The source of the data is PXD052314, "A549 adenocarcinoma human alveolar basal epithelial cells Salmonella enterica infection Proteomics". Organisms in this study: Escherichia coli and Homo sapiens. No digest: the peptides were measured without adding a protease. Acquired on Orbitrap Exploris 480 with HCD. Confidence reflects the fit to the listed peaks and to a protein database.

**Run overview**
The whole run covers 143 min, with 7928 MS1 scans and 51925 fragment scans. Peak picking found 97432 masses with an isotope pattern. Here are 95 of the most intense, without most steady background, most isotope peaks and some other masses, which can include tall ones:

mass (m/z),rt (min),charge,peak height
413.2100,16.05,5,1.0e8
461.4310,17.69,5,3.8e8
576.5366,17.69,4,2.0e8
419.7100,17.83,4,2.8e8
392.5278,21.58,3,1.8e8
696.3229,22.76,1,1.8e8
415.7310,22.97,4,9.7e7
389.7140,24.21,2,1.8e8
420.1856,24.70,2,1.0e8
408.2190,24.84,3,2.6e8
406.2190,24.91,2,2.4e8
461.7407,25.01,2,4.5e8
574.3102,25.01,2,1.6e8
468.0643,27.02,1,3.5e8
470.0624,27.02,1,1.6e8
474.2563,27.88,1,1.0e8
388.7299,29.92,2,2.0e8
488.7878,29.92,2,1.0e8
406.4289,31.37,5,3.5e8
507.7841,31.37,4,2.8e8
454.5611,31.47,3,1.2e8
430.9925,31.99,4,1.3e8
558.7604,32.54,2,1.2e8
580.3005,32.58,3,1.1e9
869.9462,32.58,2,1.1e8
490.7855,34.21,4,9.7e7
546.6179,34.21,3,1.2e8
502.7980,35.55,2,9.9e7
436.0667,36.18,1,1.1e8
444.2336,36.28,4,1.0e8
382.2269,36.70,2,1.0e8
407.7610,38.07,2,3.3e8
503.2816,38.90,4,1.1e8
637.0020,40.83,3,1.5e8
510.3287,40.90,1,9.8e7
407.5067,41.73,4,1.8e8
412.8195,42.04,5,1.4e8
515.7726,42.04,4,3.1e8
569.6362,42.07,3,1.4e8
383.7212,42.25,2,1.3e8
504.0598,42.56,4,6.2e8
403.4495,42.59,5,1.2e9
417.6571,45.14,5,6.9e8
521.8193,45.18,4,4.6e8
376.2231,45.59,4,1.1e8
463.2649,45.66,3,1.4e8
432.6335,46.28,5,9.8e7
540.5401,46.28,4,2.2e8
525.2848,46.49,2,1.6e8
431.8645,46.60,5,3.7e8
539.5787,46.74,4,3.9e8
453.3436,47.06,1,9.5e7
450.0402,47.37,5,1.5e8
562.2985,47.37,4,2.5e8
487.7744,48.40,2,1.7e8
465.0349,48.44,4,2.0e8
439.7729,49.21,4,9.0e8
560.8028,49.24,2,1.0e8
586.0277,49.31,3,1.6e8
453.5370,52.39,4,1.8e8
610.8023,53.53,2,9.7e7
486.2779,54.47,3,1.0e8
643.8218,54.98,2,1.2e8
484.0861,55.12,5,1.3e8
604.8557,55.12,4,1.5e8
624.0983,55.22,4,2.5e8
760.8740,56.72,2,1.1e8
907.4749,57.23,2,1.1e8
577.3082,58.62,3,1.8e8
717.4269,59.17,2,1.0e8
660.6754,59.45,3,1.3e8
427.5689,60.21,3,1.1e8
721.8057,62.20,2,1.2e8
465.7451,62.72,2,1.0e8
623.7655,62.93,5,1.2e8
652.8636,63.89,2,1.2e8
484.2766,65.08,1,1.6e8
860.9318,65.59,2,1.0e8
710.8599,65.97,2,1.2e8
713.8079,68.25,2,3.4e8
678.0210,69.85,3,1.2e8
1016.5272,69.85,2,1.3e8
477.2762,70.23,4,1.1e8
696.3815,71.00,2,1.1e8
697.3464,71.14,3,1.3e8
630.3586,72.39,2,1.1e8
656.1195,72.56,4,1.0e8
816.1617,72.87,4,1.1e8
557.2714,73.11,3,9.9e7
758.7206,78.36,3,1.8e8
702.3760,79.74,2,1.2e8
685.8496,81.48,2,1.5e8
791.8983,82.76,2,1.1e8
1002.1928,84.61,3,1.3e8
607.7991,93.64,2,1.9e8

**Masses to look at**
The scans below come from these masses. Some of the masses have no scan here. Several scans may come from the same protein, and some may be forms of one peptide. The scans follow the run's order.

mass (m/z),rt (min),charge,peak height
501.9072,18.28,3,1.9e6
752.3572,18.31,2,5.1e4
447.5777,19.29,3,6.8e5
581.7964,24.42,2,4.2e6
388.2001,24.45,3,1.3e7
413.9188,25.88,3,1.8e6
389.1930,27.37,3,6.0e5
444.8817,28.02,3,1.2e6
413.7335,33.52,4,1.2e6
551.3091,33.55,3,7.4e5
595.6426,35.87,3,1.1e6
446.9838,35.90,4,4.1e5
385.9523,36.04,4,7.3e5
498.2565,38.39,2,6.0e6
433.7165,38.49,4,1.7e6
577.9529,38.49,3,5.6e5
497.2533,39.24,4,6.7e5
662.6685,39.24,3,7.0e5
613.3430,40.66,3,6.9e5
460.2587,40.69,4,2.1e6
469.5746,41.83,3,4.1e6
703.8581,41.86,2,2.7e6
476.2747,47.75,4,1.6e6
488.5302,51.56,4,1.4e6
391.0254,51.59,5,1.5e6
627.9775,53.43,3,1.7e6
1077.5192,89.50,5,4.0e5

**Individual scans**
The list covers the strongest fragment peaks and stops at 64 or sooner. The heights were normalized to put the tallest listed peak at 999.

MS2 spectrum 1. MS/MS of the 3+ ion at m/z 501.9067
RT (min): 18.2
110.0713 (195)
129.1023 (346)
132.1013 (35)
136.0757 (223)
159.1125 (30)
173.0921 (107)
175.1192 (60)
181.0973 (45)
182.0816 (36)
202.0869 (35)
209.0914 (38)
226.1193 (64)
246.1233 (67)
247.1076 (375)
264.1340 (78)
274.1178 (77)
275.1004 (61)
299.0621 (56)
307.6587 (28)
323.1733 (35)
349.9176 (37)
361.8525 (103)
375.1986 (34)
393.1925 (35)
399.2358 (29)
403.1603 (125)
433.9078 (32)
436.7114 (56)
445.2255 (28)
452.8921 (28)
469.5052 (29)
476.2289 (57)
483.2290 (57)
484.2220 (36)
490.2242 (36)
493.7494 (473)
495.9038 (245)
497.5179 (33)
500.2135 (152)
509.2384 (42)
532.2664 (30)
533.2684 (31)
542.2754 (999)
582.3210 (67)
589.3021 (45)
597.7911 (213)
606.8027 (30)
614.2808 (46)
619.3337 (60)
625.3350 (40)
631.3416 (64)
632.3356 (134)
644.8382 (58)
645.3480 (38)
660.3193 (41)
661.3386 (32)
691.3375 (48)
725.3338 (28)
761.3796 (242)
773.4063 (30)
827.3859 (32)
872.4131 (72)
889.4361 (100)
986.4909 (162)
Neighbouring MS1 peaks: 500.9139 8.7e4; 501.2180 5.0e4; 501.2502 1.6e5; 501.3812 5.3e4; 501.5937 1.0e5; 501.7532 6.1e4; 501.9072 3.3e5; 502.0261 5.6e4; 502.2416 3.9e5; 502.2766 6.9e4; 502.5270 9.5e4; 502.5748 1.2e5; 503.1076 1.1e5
Likeliest peptide: QYEPPQEEKRAE (very high, 99%)
Source protein: c-Myc-binding protein (MYCBP, Q99417)
Peak assignments: 375.20 is y3; 632.34 is y5; 761.38 is y6; 889.44 is y7; 445.23 is y7²⁺; 986.49 is y8; 493.75 is y8²⁺; 542.28 is y9²⁺; 361.85 is y9³⁺; 606.80 is y10²⁺; 872.41 is y7-NH3; 436.71 is y7-NH3²⁺; 533.27 is y9-H2O²⁺; 597.79 is y10-H2O²⁺; 274.12 is b2-H2O; 275.10 is b2-NH3; 403.16 is b3-H2O; 500.21 is b4-H2O; 264.13 is a2; 495.90 is parent-H2O³⁺; 226.12 is int(PQ); 323.17 is int(PPQ); 136.08 is immonium Y

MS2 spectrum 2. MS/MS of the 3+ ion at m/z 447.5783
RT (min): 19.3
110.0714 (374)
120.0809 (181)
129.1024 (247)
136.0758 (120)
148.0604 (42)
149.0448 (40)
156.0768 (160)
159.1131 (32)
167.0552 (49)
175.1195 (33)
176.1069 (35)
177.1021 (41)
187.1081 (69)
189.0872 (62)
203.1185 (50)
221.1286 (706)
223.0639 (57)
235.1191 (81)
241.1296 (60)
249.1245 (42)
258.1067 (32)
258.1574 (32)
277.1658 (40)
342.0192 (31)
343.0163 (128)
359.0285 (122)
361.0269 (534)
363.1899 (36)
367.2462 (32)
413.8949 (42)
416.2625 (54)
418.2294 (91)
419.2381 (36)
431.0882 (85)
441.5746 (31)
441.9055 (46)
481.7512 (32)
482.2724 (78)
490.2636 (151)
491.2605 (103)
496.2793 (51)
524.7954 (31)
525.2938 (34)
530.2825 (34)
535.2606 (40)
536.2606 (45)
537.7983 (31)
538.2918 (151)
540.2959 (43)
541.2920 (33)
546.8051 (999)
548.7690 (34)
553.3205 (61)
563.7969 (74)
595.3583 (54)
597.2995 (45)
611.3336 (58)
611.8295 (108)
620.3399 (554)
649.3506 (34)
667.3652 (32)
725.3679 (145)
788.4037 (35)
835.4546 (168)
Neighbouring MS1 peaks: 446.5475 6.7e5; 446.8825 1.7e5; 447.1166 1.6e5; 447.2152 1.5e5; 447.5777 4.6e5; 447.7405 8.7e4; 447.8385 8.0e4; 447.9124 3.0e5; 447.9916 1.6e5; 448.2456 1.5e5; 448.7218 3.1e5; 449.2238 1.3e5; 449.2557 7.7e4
Likeliest peptide: TFTRPANHRQL (very high, 99%)
Source protein: 26S proteasome non-ATPase regulatory subunit 13 (PSMD13, Q9UNM6)
Peak assignments: 416.26 is y3; 553.32 is y4; 277.17 is y4²⁺; 667.37 is y5; 835.45 is y7; 418.23 is y7²⁺; 496.28 is y8²⁺; 546.81 is y9²⁺; 620.34 is y10²⁺; 413.89 is y10³⁺; 249.12 is b2; 788.40 is b7; 541.29 is b9²⁺; 537.80 is y9-H2O²⁺; 538.29 is y9-NH3²⁺; 611.33 is y10-H2O²⁺; 611.83 is y10-NH3²⁺; 221.13 is a2; 441.57 is parent-H2O³⁺; 441.91 is parent-NH3³⁺; 258.16 is int(TR); 110.07 is immonium H; 120.08 is immonium F
Probably co-isolated: DPLRIPPHHPHTSRQ (4+), giving 482.27 is b4; 491.26 is y4; 595.36 is b5; 725.37 is y6

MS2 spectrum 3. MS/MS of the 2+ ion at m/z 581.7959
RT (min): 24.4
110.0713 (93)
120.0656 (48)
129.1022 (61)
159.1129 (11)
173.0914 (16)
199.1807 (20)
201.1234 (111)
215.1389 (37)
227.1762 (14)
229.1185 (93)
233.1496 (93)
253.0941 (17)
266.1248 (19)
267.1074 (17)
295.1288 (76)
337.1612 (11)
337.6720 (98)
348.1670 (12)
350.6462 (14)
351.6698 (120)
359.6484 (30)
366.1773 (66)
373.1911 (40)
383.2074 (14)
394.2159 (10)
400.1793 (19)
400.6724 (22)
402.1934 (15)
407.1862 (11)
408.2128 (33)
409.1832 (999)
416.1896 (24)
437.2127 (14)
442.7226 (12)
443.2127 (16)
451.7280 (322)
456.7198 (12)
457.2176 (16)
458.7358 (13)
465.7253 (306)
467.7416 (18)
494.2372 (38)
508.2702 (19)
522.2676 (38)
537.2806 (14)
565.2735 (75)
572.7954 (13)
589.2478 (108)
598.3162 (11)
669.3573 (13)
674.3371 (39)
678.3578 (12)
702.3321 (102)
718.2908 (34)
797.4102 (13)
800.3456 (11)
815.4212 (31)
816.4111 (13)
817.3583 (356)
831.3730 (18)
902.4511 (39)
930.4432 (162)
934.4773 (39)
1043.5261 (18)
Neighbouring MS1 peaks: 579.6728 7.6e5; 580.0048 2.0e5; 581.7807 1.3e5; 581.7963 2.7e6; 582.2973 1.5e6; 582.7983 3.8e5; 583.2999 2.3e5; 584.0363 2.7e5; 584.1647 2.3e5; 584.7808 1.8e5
Likeliest peptide: VEHQAHDILT (very high, 99%)
Source protein: 26S proteasome non-ATPase regulatory subunit 13 (PSMD13, Q9UNM6)
Peak assignments: 120.07 is y1; 233.15 is y2; 598.32 is y5; 669.36 is y6; 797.41 is y7; 934.48 is y8; 467.74 is y8²⁺; 229.12 is b2; 366.18 is b3; 494.24 is b4; 565.27 is b5; 702.33 is b6; 351.67 is b6²⁺; 817.36 is b7; 409.18 is b7²⁺; 930.44 is b8; 465.73 is b8²⁺; 1043.53 is b9; 522.27 is b9²⁺; 215.14 is y2-H2O; 458.74 is y8-H2O²⁺; 348.17 is b3-H2O; 400.18 is b7-H2O²⁺; 400.67 is b7-NH3²⁺; 456.72 is b8-H2O²⁺; 201.12 is a2; 537.28 is a5; 674.34 is a6; 902.45 is a8; 572.80 is parent-H2O²⁺; 199.18 is int(IL-CO); 227.18 is int(IL); 253.09 is int(HD); 266.12 is int(HQ); 267.11 is int(EH); 337.16 is int(HQA); 437.21 is int(AHDI); 110.07 is immonium H

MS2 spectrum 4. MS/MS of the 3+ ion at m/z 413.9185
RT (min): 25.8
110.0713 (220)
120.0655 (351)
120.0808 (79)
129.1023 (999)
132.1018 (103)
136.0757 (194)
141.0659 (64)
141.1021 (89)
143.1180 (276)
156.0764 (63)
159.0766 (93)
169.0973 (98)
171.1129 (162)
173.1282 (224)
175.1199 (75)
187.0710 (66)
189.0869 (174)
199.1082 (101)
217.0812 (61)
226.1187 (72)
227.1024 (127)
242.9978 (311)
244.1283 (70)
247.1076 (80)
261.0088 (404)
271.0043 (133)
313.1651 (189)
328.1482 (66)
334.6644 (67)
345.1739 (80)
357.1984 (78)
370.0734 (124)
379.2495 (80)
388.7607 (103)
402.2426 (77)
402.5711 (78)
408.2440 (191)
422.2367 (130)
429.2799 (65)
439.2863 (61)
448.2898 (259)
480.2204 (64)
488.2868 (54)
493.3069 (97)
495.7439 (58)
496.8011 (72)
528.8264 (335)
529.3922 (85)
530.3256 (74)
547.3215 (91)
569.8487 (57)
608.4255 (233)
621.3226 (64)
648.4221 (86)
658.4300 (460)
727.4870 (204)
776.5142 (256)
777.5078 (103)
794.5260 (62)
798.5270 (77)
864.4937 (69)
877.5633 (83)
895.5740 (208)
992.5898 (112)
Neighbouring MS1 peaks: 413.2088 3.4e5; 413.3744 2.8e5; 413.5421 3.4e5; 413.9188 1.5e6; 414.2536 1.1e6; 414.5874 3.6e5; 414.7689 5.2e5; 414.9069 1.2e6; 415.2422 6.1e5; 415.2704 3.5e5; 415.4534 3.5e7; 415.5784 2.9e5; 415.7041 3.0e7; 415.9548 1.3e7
Likeliest peptide: KDTPAPRLLKT (very high, 98%)
Source protein: Sulfotransferase 1A1 (SULT1A1, P50225)
Peak assignments: 120.07 is y1; 727.49 is y6; 798.53 is y7; 895.57 is y8; 448.29 is y8²⁺; 244.13 is b2; 345.17 is b3; 992.59 is b9; 496.80 is b9²⁺; 877.56 is y8-H2O; 439.29 is y8-H2O²⁺; 547.32 is y10-H2O²⁺; 226.12 is b2-H2O; 227.10 is b2-NH3; 328.15 is b3-NH3; 488.29 is b9-NH3²⁺; 408.24 is parent-NH3³⁺; 608.43 is int(PRLLK); 648.42 is int(PAPRLL)

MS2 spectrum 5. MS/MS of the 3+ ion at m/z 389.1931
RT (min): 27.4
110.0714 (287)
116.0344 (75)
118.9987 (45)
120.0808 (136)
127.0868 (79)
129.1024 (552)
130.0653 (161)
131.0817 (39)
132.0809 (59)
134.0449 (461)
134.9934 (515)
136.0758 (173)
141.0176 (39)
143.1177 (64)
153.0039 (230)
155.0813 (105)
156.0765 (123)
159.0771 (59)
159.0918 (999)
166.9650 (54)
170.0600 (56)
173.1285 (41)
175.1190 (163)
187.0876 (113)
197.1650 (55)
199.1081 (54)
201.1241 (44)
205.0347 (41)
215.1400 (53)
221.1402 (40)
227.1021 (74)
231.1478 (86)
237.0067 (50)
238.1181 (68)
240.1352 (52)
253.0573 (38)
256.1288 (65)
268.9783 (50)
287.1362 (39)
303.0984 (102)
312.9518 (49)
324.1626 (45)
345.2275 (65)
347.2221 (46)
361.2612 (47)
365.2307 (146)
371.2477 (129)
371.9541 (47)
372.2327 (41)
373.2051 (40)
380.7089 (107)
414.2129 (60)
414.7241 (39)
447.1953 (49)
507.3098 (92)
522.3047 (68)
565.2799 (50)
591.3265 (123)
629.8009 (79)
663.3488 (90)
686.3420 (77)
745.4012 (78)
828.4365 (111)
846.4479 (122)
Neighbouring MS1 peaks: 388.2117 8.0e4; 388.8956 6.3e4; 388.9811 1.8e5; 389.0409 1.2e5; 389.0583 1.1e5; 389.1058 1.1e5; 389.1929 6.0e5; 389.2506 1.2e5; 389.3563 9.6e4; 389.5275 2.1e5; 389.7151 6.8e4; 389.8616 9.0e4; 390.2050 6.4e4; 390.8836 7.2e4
Likeliest peptide: KVHPEPGTWD (very high, 99%)
Source protein: Sulfotransferase 1A1 (SULT1A1, P50225)
Peak assignments: 134.04 is y1; 365.23 is b3; 591.33 is b5; 745.40 is b7; 373.21 is b7²⁺; 846.45 is b8; 116.03 is y1-H2O; 347.22 is b3-H2O; 828.44 is b8-H2O; 414.72 is b8-H2O²⁺; 238.12 is int(PGT-H2O); 256.13 is int(PGT); 110.07 is immonium H; 159.09 is immonium W

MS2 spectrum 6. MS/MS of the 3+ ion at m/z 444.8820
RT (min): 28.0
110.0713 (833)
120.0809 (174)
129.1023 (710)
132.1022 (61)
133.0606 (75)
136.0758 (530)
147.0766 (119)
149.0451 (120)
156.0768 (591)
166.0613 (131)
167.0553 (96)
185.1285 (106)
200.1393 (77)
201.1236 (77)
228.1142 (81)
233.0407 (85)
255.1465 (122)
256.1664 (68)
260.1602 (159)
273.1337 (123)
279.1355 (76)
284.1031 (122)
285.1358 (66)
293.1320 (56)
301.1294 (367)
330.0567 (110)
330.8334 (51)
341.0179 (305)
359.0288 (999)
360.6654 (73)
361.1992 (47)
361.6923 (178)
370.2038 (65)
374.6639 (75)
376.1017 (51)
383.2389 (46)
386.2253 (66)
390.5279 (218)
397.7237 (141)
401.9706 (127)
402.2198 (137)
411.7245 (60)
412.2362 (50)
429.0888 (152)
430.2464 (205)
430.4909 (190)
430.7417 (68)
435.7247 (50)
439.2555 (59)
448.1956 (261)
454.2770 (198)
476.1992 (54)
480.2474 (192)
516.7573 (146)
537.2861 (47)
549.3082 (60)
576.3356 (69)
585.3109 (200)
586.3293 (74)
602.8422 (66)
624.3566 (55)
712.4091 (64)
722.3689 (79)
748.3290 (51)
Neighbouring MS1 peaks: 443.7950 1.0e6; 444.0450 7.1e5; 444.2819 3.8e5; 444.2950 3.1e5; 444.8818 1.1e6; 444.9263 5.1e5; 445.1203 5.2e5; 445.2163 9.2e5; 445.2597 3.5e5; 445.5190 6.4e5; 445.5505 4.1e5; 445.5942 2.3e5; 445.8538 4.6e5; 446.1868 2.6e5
Likeliest peptide: YHFYHMAKVH (very high, 99%)
Source protein: Sulfotransferase 1A1 (SULT1A1, P50225)
Peak assignments: 156.08 is y1; 255.15 is y2; 383.24 is y3; 454.28 is y4; 585.31 is y5; 722.37 is y6; 361.69 is y6²⁺; 516.76 is y8²⁺; 390.53 is y9³⁺; 301.13 is b2; 448.20 is b3; 748.33 is b5; 374.66 is b5²⁺; 273.13 is a2; 430.25 is int(MAKV); 110.07 is immonium H; 120.08 is immonium F; 136.08 is immonium Y

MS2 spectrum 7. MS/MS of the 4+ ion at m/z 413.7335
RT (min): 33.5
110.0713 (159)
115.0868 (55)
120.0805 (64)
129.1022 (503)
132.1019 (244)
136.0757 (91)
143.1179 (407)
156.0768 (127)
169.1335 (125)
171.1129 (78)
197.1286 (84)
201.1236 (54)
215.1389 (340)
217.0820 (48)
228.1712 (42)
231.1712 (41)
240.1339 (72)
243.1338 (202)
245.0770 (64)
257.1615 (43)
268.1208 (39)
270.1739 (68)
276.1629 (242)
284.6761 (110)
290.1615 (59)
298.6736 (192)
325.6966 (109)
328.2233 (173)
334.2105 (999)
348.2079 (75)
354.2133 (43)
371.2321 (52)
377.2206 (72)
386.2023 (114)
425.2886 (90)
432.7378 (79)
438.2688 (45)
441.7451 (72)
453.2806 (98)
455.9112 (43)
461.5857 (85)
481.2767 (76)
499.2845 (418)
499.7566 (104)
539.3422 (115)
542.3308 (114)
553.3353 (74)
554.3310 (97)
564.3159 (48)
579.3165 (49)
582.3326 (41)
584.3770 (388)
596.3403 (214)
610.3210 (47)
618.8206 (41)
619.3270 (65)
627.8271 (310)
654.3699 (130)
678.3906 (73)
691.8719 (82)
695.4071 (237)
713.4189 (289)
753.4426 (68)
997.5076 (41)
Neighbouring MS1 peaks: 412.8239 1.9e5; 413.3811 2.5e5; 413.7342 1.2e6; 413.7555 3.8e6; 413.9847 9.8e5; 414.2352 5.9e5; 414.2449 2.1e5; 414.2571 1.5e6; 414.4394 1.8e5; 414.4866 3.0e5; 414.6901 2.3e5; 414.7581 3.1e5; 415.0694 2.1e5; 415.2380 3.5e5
Likeliest peptide: GLVKGSIDEVDKRVH (very high, 99%)
Source protein: 26S proteasome non-ATPase regulatory subunit 13 (PSMD13, Q9UNM6)
Peak assignments: 156.08 is y1; 539.34 is y4; 270.17 is y4²⁺; 654.37 is y5; 753.44 is y6; 377.22 is y6²⁺; 441.75 is y7²⁺; 997.51 is y8; 627.83 is y11²⁺; 691.87 is y12²⁺; 461.59 is y12³⁺; 171.11 is b2; 542.33 is b6; 432.74 is y7-H2O²⁺; 618.82 is y11-H2O²⁺; 438.27 is b5-NH3; 143.12 is a2; 110.07 is immonium H
Probably co-isolated: LEKGAPVI (2+), giving 132.10 is y1; 231.17 is y2; 243.13 is b2; 328.22 is y3; 371.23 is b3; 499.28 is b5; 584.38 is y6; 596.34 is b6; 695.41 is b7; 713.42 is y7

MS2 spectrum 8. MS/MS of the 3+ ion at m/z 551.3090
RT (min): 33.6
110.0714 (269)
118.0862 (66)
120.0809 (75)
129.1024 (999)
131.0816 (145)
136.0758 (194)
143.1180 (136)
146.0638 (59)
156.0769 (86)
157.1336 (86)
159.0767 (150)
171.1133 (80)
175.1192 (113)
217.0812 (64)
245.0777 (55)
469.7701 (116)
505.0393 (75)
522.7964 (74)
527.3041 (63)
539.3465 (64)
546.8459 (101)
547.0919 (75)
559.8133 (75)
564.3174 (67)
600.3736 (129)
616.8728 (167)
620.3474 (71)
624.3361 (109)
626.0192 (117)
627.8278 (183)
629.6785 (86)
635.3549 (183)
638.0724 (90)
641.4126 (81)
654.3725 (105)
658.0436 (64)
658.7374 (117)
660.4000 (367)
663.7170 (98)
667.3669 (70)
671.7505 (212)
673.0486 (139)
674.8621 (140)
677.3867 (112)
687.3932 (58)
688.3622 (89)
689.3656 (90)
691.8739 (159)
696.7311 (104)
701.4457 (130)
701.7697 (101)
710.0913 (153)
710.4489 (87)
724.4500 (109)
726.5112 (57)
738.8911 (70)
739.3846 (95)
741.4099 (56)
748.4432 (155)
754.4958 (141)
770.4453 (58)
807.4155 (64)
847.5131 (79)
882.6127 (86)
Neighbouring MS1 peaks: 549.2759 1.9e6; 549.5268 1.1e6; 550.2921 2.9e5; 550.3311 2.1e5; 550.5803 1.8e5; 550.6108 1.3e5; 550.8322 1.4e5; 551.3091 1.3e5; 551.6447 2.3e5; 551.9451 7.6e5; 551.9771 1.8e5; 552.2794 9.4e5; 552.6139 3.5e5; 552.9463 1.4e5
Same neutral mass as scan 7, in a different charge state and at about the same time. Shared peaks include that scan's b2, y1, y4, y5, y11²⁺ and y12²⁺.
Likeliest peptide: GLVKGSIDEVDKRVH (very high, 99%)
Source protein: 26S proteasome non-ATPase regulatory subunit 13 (PSMD13, Q9UNM6)
Peak assignments: 156.08 is y1; 539.35 is y4; 654.37 is y5; 627.83 is y11²⁺; 691.87 is y12²⁺; 741.41 is y13²⁺; 171.11 is b2; 770.45 is b8; 143.12 is a2; 110.07 is immonium H

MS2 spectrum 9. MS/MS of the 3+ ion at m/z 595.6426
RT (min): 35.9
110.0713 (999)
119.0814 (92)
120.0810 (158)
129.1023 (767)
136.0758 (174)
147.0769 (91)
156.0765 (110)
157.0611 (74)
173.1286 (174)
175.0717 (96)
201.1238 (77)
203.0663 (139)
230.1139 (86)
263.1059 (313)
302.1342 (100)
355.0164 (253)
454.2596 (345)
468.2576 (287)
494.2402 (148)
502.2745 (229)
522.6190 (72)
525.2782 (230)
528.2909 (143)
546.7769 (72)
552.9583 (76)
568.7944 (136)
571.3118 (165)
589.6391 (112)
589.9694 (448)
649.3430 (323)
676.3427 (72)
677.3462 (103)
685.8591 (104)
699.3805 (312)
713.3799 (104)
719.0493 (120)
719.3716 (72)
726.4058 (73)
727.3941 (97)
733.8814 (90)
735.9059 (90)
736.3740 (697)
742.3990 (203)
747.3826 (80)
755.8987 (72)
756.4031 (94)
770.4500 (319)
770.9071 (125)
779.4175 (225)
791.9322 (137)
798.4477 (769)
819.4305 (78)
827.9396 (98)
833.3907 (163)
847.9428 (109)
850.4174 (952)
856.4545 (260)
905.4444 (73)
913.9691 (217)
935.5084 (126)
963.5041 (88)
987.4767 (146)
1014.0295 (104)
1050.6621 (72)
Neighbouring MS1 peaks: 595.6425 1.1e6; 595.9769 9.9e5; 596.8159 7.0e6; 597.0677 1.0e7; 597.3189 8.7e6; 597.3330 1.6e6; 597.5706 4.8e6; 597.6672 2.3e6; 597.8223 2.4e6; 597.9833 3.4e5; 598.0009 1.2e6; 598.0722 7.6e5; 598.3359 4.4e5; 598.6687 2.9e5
Likeliest peptide: SDVIRQVHNSFARQQ (very high, 99%)
Source protein: Ubiquitin carboxyl-terminal hydrolase isozyme L5 (UCHL5, Q9Y5K5)
Peak assignments: 147.08 is y1; 502.27 is y4; 649.34 is y5; 736.37 is y6; 850.42 is y7; 987.48 is y8; 494.24 is y8²⁺; 685.86 is y11²⁺; 742.40 is y12²⁺; 791.93 is y13²⁺; 528.29 is y13³⁺; 203.07 is b2; 302.13 is b3; 699.38 is b6; 798.45 is b7; 935.51 is b8; 468.26 is b8²⁺; 525.28 is b9²⁺; 568.79 is b10²⁺; 755.90 is b13²⁺; 833.39 is y7-NH3; 677.35 is y11-NH3²⁺; 733.88 is y12-NH3²⁺; 747.38 is b13-NH3²⁺; 175.07 is a2; 770.45 is a7; 589.64 is parent-H2O³⁺; 589.97 is parent-NH3³⁺; 110.07 is immonium H; 120.08 is immonium F; 756.40 is b13²⁺ 13C

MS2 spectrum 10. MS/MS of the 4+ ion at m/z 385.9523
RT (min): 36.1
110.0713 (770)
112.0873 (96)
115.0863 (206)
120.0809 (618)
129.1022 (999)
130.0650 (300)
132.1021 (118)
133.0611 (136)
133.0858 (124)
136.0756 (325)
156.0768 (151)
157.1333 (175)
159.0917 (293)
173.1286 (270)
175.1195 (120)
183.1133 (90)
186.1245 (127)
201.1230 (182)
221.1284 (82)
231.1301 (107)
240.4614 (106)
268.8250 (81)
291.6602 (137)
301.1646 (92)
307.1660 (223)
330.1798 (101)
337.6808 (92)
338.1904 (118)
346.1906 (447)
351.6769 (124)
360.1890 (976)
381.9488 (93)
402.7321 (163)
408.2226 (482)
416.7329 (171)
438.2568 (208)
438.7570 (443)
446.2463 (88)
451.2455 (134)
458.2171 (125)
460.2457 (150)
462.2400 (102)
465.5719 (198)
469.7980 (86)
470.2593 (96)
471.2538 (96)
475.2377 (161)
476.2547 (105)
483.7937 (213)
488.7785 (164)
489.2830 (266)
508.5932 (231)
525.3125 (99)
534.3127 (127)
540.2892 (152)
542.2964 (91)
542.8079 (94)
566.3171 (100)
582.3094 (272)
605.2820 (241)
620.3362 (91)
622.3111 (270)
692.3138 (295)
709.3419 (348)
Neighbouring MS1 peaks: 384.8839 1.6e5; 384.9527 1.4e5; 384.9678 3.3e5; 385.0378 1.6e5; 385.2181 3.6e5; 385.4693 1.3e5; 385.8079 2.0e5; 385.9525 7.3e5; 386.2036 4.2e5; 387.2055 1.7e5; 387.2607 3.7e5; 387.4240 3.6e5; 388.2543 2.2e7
Likeliest peptide: GDRPRHISFRWN (very high, 99%)
Source protein: Cytoplasmic polyadenylation element-binding protein 4 (CPEB4, Q17RY0)
Peak assignments: 133.06 is y1; 475.24 is y3; 622.31 is y4; 709.34 is y5; 582.31 is b5; 291.66 is b5²⁺; 360.19 is b6²⁺; 240.46 is b6³⁺; 416.73 is b7²⁺; 460.25 is b8²⁺; 307.17 is b8³⁺; 408.22 is b10³⁺; 458.22 is y3-NH3; 605.28 is y4-NH3; 692.31 is y5-NH3; 156.08 is b3-H2O²⁺; 351.68 is b6-NH3²⁺; 451.25 is b8-H2O²⁺; 301.16 is a3; 173.13 is int(IS-CO); 183.11 is int(IS-H2O); 201.12 is int(IS); 110.07 is immonium H; 112.09 is immonium R-NH3; 120.08 is immonium F; 159.09 is immonium W

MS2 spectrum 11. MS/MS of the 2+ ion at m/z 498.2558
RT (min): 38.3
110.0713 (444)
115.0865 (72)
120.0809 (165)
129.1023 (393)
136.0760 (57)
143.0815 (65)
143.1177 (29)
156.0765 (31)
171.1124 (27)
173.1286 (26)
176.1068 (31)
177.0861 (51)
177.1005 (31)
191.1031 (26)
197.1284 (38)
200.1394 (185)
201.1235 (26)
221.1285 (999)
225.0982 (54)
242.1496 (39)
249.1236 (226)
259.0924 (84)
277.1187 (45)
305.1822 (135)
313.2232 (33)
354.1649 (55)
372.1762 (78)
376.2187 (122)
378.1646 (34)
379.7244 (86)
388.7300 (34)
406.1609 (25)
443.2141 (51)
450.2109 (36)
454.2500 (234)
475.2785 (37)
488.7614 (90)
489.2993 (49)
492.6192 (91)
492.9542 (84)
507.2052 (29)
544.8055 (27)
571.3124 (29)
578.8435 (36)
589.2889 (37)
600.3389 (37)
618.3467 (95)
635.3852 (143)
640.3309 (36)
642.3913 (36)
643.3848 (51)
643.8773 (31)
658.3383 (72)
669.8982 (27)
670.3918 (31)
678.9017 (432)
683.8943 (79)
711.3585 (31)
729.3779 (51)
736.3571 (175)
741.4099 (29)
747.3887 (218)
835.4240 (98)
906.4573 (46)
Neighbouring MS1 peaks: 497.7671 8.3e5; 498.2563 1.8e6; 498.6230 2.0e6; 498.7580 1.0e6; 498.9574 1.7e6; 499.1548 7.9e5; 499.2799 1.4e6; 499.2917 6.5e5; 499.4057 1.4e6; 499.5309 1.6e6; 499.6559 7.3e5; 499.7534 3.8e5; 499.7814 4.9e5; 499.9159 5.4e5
Likeliest peptide: TFEEIAKSA (very high, 99%)
Source protein: 26S proteasome non-ATPase regulatory subunit 13 (PSMD13, Q9UNM6)
Peak assignments: 177.09 is y2; 305.18 is y3; 376.22 is y4; 489.30 is y5; 618.35 is y6; 747.39 is y7; 249.12 is b2; 378.16 is b3; 507.21 is b4; 906.46 is b8; 600.34 is y6-H2O; 729.38 is y7-H2O; 221.13 is a2; 313.22 is int(IAK); 354.16 is int(EEI-H2O); 372.18 is int(EEI); 406.16 is int(FEE); 443.21 is int(EEIA); 120.08 is immonium F

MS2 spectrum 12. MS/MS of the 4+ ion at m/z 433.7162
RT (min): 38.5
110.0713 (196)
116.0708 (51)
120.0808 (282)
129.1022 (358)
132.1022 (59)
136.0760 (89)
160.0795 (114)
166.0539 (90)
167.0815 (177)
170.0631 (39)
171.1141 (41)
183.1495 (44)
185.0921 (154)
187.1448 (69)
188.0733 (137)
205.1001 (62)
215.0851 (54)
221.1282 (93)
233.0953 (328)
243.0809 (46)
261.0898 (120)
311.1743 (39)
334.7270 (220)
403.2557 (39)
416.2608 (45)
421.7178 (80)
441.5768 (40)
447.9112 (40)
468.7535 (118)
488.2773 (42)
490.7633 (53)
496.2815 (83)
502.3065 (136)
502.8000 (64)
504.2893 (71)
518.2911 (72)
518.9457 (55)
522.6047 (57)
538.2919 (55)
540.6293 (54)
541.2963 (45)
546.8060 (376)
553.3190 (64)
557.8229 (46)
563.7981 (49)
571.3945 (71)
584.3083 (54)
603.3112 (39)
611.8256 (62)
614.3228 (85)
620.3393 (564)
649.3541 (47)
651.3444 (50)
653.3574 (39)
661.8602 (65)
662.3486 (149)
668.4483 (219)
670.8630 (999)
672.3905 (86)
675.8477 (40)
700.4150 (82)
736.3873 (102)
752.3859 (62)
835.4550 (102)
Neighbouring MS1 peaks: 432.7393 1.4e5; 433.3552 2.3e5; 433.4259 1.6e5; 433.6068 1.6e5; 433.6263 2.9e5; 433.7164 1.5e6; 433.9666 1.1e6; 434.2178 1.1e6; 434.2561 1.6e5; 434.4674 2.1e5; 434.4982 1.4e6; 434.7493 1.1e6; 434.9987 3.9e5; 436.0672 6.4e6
Compared with scan 2, the neutral mass is about 391.12 Da heavier. The peaks in common include that scan's y3, y4, y7, y8²⁺, y9²⁺ and y10²⁺.
Likeliest peptide: MEMTFTRPANHRQL (very high, 99%)
Source protein: 26S proteasome non-ATPase regulatory subunit 13 (PSMD13, Q9UNM6)
Peak assignments: 132.10 is y1; 416.26 is y3; 553.32 is y4; 835.46 is y7; 496.28 is y8²⁺; 546.81 is y9²⁺; 620.34 is y10²⁺; 670.86 is y11²⁺; 736.39 is y12²⁺; 261.09 is b2; 538.29 is y9-NH3²⁺; 611.83 is y10-NH3²⁺; 661.86 is y11-H2O²⁺; 662.35 is y11-NH3²⁺; 243.08 is b2-H2O; 233.10 is a2; 110.07 is immonium H; 120.08 is immonium F

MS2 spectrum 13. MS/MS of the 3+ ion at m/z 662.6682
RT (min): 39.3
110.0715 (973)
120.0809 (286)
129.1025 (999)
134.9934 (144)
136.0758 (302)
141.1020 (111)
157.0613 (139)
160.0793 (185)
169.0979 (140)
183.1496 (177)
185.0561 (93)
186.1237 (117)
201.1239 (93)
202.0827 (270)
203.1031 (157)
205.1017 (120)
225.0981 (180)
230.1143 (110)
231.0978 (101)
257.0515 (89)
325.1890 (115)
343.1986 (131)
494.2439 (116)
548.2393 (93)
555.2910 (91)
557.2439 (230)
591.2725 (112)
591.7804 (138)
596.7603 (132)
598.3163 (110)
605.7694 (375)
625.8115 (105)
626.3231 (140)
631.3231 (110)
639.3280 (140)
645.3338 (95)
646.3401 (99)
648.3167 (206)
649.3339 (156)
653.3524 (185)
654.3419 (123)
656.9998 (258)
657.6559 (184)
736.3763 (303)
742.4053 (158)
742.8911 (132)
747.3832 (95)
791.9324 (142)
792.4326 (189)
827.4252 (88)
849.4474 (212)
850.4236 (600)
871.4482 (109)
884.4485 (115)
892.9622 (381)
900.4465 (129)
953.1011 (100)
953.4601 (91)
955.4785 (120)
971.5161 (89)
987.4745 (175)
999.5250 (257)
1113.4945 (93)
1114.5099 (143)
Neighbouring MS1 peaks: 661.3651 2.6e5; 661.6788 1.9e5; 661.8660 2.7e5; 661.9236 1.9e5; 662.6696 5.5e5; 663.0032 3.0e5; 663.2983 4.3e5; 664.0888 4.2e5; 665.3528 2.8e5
Relative to scan 9, this peptide measures about 201.08 Da heavier. Recurring here: that scan's y5, y6, y7, y8, y8²⁺, y12²⁺ and y13²⁺. Moved by the same mass, divided by the ion's charge: scan 9's b6 to 900.45 (b8 here), b7 to 999.53 (b9 here), b9²⁺ to 625.81 (b11²⁺ here).
Likeliest peptide: SNSDVIRQVHNSFARQQ (very high, 99%)
Source protein: Ubiquitin carboxyl-terminal hydrolase isozyme L5 (UCHL5, Q9Y5K5)
Peak assignments: 649.33 is y5; 736.38 is y6; 850.42 is y7; 987.47 is y8; 494.24 is y8²⁺; 742.41 is y12²⁺; 791.93 is y13²⁺; 849.45 is y14²⁺; 892.96 is y15²⁺; 202.08 is b2; 900.45 is b8; 999.53 is b9; 625.81 is b11²⁺; 884.45 is y15-NH3²⁺; 185.06 is b2-NH3; 657.00 is parent-NH3³⁺; 110.07 is immonium H; 120.08 is immonium F; 792.43 is y13²⁺ 13C

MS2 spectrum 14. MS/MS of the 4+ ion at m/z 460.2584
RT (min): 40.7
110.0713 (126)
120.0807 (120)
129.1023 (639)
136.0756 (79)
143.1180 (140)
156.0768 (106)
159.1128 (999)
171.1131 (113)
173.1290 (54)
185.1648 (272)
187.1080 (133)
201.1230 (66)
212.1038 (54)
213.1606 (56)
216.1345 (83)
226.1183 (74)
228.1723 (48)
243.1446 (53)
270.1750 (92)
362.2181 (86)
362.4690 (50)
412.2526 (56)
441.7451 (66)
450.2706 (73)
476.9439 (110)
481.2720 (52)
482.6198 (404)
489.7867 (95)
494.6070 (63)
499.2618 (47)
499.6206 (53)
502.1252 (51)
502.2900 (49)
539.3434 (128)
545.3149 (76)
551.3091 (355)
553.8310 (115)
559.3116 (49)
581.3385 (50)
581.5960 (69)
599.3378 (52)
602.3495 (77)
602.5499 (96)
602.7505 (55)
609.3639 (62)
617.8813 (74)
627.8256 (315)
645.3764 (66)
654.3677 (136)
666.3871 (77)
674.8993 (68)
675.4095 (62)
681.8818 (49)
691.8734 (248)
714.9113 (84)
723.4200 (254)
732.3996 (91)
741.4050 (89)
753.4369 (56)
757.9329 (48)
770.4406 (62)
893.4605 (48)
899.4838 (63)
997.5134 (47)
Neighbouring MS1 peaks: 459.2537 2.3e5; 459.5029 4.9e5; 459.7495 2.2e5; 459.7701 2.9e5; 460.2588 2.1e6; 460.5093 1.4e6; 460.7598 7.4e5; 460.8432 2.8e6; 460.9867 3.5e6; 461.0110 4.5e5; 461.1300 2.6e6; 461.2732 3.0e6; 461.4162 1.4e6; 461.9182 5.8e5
Against scan 8, the neutral mass is about 186.10 Da heavier. Recurring here: scan 8's y1, y4, y5, y11²⁺, y12²⁺ and y13²⁺.
Likeliest peptide: SVGLVKGSIDEVDKRVH (very high, 99%)
Source protein: 26S proteasome non-ATPase regulatory subunit 13 (PSMD13, Q9UNM6)
Peak assignments: 156.08 is y1; 539.34 is y4; 270.18 is y4²⁺; 654.37 is y5; 753.44 is y6; 441.75 is y7²⁺; 997.51 is y8; 499.26 is y8²⁺; 627.83 is y11²⁺; 691.87 is y12²⁺; 741.41 is y13²⁺; 494.61 is y13³⁺; 551.31 is y15³⁺; 187.11 is b2; 732.40 is y13-H2O²⁺; 226.12 is b3-H2O; 412.25 is b9-H2O²⁺; 159.11 is a2; 216.13 is a3; 143.12 is int(GL-CO); 171.11 is int(GL); 173.13 is int(SI-CO); 185.16 is int(LV-CO); 201.12 is int(SI); 213.16 is int(LV); 228.17 is int(VK); 110.07 is immonium H

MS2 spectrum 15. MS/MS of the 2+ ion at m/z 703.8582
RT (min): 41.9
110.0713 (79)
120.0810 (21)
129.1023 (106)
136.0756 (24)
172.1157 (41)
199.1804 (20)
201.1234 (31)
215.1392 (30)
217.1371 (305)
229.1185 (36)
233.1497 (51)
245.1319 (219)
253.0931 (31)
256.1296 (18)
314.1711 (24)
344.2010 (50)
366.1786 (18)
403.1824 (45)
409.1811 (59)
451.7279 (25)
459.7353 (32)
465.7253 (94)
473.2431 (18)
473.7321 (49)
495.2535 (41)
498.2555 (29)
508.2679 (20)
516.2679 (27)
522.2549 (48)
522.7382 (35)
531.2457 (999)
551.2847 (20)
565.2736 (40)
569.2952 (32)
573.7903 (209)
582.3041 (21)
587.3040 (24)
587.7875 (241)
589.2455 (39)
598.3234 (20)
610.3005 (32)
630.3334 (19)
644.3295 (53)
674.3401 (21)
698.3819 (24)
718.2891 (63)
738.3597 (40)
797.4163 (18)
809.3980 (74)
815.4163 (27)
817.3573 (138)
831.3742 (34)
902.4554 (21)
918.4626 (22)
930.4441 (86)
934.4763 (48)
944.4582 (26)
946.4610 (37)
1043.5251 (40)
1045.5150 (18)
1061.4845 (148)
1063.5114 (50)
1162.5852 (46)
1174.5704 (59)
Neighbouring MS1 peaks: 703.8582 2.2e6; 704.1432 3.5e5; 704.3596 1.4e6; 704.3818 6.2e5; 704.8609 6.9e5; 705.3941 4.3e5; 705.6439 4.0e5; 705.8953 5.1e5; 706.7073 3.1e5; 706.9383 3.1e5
Compared with scan 3, this peptide measures about 244.12 Da heavier. The peaks in common include scan 3's y2, y5, y7 and y8. Shifted by that mass: that scan's b2 to 473.24 (b4 here), b3 to 610.30 (b5 here), b4 to 738.36 (b6 here), b5 to 809.40 (b7 here), b6 to 946.46 (b8 here).
Likeliest peptide: MLVEHQAHDILT (very high, 99%)
Source protein: 26S proteasome non-ATPase regulatory subunit 13 (PSMD13, Q9UNM6)
Peak assignments: 233.15 is y2; 598.32 is y5; 797.42 is y7; 934.48 is y8; 1063.51 is y9; 1162.59 is y10; 245.13 is b2; 344.20 is b3; 473.24 is b4; 610.30 is b5; 738.36 is b6; 809.40 is b7; 946.46 is b8; 473.73 is b8²⁺; 1061.48 is b9; 531.25 is b9²⁺; 1174.57 is b10; 587.79 is b10²⁺; 644.33 is b11²⁺; 215.14 is y2-H2O; 1045.52 is y9-H2O; 217.14 is a2; 582.30 is a5; 918.46 is a8; 201.12 is int(VE-CO); 229.12 is int(VE); 253.09 is int(HD); 366.18 is int(VEH); 110.07 is immonium H

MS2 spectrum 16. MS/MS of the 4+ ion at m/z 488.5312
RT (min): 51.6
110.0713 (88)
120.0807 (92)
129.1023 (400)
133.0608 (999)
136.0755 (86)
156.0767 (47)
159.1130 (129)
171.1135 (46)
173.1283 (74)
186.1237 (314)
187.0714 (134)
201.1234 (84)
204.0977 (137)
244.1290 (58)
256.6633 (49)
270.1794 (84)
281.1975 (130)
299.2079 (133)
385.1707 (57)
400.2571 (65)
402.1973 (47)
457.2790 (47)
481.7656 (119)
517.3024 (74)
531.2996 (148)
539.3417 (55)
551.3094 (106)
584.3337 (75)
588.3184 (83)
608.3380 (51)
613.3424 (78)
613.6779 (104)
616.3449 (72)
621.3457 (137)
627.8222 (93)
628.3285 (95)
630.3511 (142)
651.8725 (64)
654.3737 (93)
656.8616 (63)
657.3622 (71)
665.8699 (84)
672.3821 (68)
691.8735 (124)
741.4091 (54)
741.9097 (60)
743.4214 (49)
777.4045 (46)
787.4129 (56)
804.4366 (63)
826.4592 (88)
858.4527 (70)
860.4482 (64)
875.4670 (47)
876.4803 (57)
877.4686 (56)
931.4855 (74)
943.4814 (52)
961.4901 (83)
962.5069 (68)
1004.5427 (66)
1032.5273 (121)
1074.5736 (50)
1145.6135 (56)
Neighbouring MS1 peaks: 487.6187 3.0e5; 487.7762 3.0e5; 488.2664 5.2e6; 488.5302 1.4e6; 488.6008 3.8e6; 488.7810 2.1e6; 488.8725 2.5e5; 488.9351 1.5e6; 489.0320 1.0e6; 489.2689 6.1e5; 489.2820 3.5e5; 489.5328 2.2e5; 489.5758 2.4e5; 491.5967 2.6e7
Against scan 14, the neutral mass is about 113.09 Da heavier. Shared peaks include that scan's y1, y4, y5, y11²⁺, y12²⁺, y13²⁺ and y15³⁺.
Likeliest peptide: LSVGLVKGSIDEVDKRVH (very high, 99%)
Source protein: 26S proteasome non-ATPase regulatory subunit 13 (PSMD13, Q9UNM6)
Peak assignments: 156.08 is y1; 539.34 is y4; 654.37 is y5; 627.82 is y11²⁺; 691.87 is y12²⁺; 741.41 is y13²⁺; 826.46 is y15²⁺; 551.31 is y15³⁺; 584.33 is y16³⁺; 613.34 is y17³⁺; 201.12 is b2; 173.13 is a2; 110.07 is immonium H; 613.68 is y17³⁺ 13C; 628.33 is y11²⁺ 13C; 741.91 is y13²⁺ 13C
Probably co-isolated: GKLTGMAFRVPTAN (3+), giving 133.06 is y1; 186.12 is b2; 204.10 is y2; 299.21 is b3; 400.26 is b4; 402.20 is y4; 457.28 is b5; 588.32 is b6; 804.44 is y7

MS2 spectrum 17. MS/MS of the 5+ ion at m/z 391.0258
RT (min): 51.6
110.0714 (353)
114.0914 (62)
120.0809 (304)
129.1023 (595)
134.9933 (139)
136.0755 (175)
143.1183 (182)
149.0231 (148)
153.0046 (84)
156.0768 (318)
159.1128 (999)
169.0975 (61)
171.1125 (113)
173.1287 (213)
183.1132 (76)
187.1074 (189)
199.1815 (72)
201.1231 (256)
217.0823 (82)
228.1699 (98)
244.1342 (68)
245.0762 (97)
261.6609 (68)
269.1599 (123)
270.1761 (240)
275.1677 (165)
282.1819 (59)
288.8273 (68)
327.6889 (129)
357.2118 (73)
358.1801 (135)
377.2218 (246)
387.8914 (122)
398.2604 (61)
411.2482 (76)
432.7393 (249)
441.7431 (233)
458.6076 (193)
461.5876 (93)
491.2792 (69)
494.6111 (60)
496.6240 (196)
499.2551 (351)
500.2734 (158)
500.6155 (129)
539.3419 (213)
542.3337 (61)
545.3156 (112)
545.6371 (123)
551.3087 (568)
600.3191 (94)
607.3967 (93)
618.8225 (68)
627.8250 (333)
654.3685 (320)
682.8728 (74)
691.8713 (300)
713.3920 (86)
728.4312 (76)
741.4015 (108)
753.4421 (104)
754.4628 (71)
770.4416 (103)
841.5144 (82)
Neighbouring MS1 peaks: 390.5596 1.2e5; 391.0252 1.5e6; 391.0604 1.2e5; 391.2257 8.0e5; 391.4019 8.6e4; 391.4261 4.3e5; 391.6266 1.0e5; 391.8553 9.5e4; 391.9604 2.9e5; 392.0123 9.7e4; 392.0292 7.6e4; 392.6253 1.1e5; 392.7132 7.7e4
Same neutral mass as scan 16, in a different charge state and at about the same time. Recurring here: scan 16's b2, y1, y4, y5, y11²⁺, y12²⁺, y13²⁺ and y15³⁺.
Likeliest peptide: LSVGLVKGSIDEVDKRVH (very high, 99%)
Source protein: 26S proteasome non-ATPase regulatory subunit 13 (PSMD13, Q9UNM6)
Peak assignments: 156.08 is y1; 411.25 is y3; 539.34 is y4; 270.18 is y4²⁺; 654.37 is y5; 327.69 is y5²⁺; 753.44 is y6; 377.22 is y6²⁺; 441.74 is y7²⁺; 499.26 is y8²⁺; 627.83 is y11²⁺; 691.87 is y12²⁺; 461.59 is y12³⁺; 741.40 is y13²⁺; 494.61 is y13³⁺; 551.31 is y15³⁺; 201.12 is b2; 357.21 is b4; 841.51 is b9; 261.66 is y4-NH3²⁺; 432.74 is y7-H2O²⁺; 618.82 is y11-H2O²⁺; 682.87 is y12-H2O²⁺; 183.11 is b2-H2O; 282.18 is b3-H2O; 173.13 is a2; 143.12 is int(GL-CO); 159.11 is int(SV-CO); 169.10 is int(SV-H2O); 171.11 is int(GL); 187.11 is int(SV); 217.08 is int(DE-CO); 228.17 is int(VK); 245.08 is int(DE); 110.07 is immonium H

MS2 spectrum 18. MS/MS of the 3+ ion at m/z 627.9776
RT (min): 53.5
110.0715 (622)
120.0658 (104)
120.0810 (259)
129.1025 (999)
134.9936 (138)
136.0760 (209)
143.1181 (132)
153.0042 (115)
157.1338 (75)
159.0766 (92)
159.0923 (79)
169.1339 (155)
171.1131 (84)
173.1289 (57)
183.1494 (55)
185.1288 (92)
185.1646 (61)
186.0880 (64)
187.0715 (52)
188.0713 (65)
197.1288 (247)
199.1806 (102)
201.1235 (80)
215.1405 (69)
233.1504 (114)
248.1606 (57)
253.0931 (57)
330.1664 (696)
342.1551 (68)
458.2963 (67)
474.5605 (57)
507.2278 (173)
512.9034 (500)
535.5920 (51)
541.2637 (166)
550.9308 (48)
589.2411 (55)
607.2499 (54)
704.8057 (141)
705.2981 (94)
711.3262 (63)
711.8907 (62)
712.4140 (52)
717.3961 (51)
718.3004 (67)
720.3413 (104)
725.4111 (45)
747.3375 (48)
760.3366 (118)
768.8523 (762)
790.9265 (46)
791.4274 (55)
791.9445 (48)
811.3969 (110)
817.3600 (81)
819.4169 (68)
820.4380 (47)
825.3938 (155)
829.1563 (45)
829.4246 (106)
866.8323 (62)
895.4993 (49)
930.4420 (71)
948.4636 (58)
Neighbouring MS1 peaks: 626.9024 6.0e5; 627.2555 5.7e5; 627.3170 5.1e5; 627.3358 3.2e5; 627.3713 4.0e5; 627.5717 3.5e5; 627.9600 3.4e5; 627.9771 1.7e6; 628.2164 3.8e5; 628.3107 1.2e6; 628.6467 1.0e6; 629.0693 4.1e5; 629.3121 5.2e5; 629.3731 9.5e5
Relative to scan 15, the neutral mass is about 475.21 Da heavier. Shared peaks include scan 15's y2. Shifted by that mass, divided by the ion's charge: scan 15's b2 to 720.34 (b6 here), b3 to 819.42 (b7 here), b4 to 948.46 (b8 here), b8²⁺ to 711.33 (b12²⁺ here), b9²⁺ to 768.85 (b13²⁺ here).
Likeliest peptide: KSMEMLVEHQAHDILT (very high, 99%)
Source protein: 26S proteasome non-ATPase regulatory subunit 13 (PSMD13, Q9UNM6)
Peak assignments: 120.07 is y1; 233.15 is y2; 607.25 is b5; 720.34 is b6; 819.42 is b7; 948.46 is b8; 711.33 is b12²⁺; 768.85 is b13²⁺; 825.39 is b14²⁺; 215.14 is y2-H2O; 589.24 is b5-H2O; 930.44 is b8-H2O; 760.34 is b13-NH3²⁺; 110.07 is immonium H

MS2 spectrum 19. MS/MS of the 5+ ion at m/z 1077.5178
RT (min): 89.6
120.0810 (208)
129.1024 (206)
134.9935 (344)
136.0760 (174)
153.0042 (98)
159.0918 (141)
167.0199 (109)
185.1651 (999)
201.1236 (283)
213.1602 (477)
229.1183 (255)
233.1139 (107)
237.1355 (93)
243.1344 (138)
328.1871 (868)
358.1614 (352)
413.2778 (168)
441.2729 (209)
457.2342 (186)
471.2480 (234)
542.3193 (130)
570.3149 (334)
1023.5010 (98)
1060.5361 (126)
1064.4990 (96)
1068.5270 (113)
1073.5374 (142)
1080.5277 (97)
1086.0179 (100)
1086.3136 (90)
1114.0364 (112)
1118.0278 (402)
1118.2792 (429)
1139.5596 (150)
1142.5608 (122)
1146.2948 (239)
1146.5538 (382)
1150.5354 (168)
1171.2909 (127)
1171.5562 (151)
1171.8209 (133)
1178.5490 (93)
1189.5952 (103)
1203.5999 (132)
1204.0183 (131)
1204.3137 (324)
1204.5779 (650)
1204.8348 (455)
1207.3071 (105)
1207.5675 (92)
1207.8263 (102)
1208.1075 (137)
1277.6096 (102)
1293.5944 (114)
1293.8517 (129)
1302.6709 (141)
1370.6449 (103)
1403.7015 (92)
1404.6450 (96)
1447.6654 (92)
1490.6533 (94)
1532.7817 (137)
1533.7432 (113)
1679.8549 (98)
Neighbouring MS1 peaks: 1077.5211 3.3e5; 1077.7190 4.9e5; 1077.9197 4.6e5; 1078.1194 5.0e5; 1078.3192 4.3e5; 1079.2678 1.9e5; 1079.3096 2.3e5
Likeliest peptide: none found

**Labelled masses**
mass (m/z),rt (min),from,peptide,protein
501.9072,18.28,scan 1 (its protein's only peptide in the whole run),QYEPPQEEKRAE,MYCBP (rests on one peptide)
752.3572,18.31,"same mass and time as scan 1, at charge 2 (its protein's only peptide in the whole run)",QYEPPQEEKRAE,MYCBP (rests on one peptide)
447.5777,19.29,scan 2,TFTRPANHRQL,PSMD13
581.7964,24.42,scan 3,VEHQAHDILT,PSMD13
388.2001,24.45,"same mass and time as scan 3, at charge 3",VEHQAHDILT,PSMD13
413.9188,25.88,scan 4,KDTPAPRLLKT,SULT1A1
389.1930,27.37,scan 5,KVHPEPGTWD,SULT1A1
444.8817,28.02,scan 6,YHFYHMAKVH,SULT1A1
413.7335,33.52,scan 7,GLVKGSIDEVDKRVH,PSMD13
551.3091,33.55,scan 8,GLVKGSIDEVDKRVH,PSMD13
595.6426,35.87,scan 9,SDVIRQVHNSFARQQ,UCHL5
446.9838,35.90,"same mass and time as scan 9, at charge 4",SDVIRQVHNSFARQQ,UCHL5
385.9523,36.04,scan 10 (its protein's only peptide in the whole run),GDRPRHISFRWN,CPEB4 (rests on one peptide)
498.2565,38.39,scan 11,TFEEIAKSA,PSMD13
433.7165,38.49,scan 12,MEMTFTRPANHRQL,PSMD13
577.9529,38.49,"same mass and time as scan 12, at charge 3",MEMTFTRPANHRQL,PSMD13
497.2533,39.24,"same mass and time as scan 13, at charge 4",SNSDVIRQVHNSFARQQ,UCHL5
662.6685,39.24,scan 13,SNSDVIRQVHNSFARQQ,UCHL5
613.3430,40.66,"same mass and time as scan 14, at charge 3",SVGLVKGSIDEVDKRVH,PSMD13
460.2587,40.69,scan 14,SVGLVKGSIDEVDKRVH,PSMD13
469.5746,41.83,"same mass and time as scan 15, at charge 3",MLVEHQAHDILT,PSMD13
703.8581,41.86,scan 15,MLVEHQAHDILT,PSMD13
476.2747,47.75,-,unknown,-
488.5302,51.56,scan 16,LSVGLVKGSIDEVDKRVH,PSMD13
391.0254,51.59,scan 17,LSVGLVKGSIDEVDKRVH,PSMD13
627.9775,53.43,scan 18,KSMEMLVEHQAHDILT,PSMD13
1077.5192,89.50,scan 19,unknown,-

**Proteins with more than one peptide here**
- Scans 2, 3, 7, 8, 11, 12, 14, 15, 16, 17 and 18: 9 peptides of 26S proteasome non-ATPase regulatory subunit 13 (PSMD13, Q9UNM6). These scans cover residues 278-300, 315-332 and 361-376 of its 376 residues.
- Scans 4, 5 and 6: 3 peptides of Sulfotransferase 1A1 (SULT1A1, P50225). These scans cover residues 97-107 and 140-156 of its 295 residues.
- Scans 9 and 13: 2 peptides of Ubiquitin carboxyl-terminal hydrolase isozyme L5 (UCHL5, Q9Y5K5). These scans cover residues 131-147 of its 329 residues.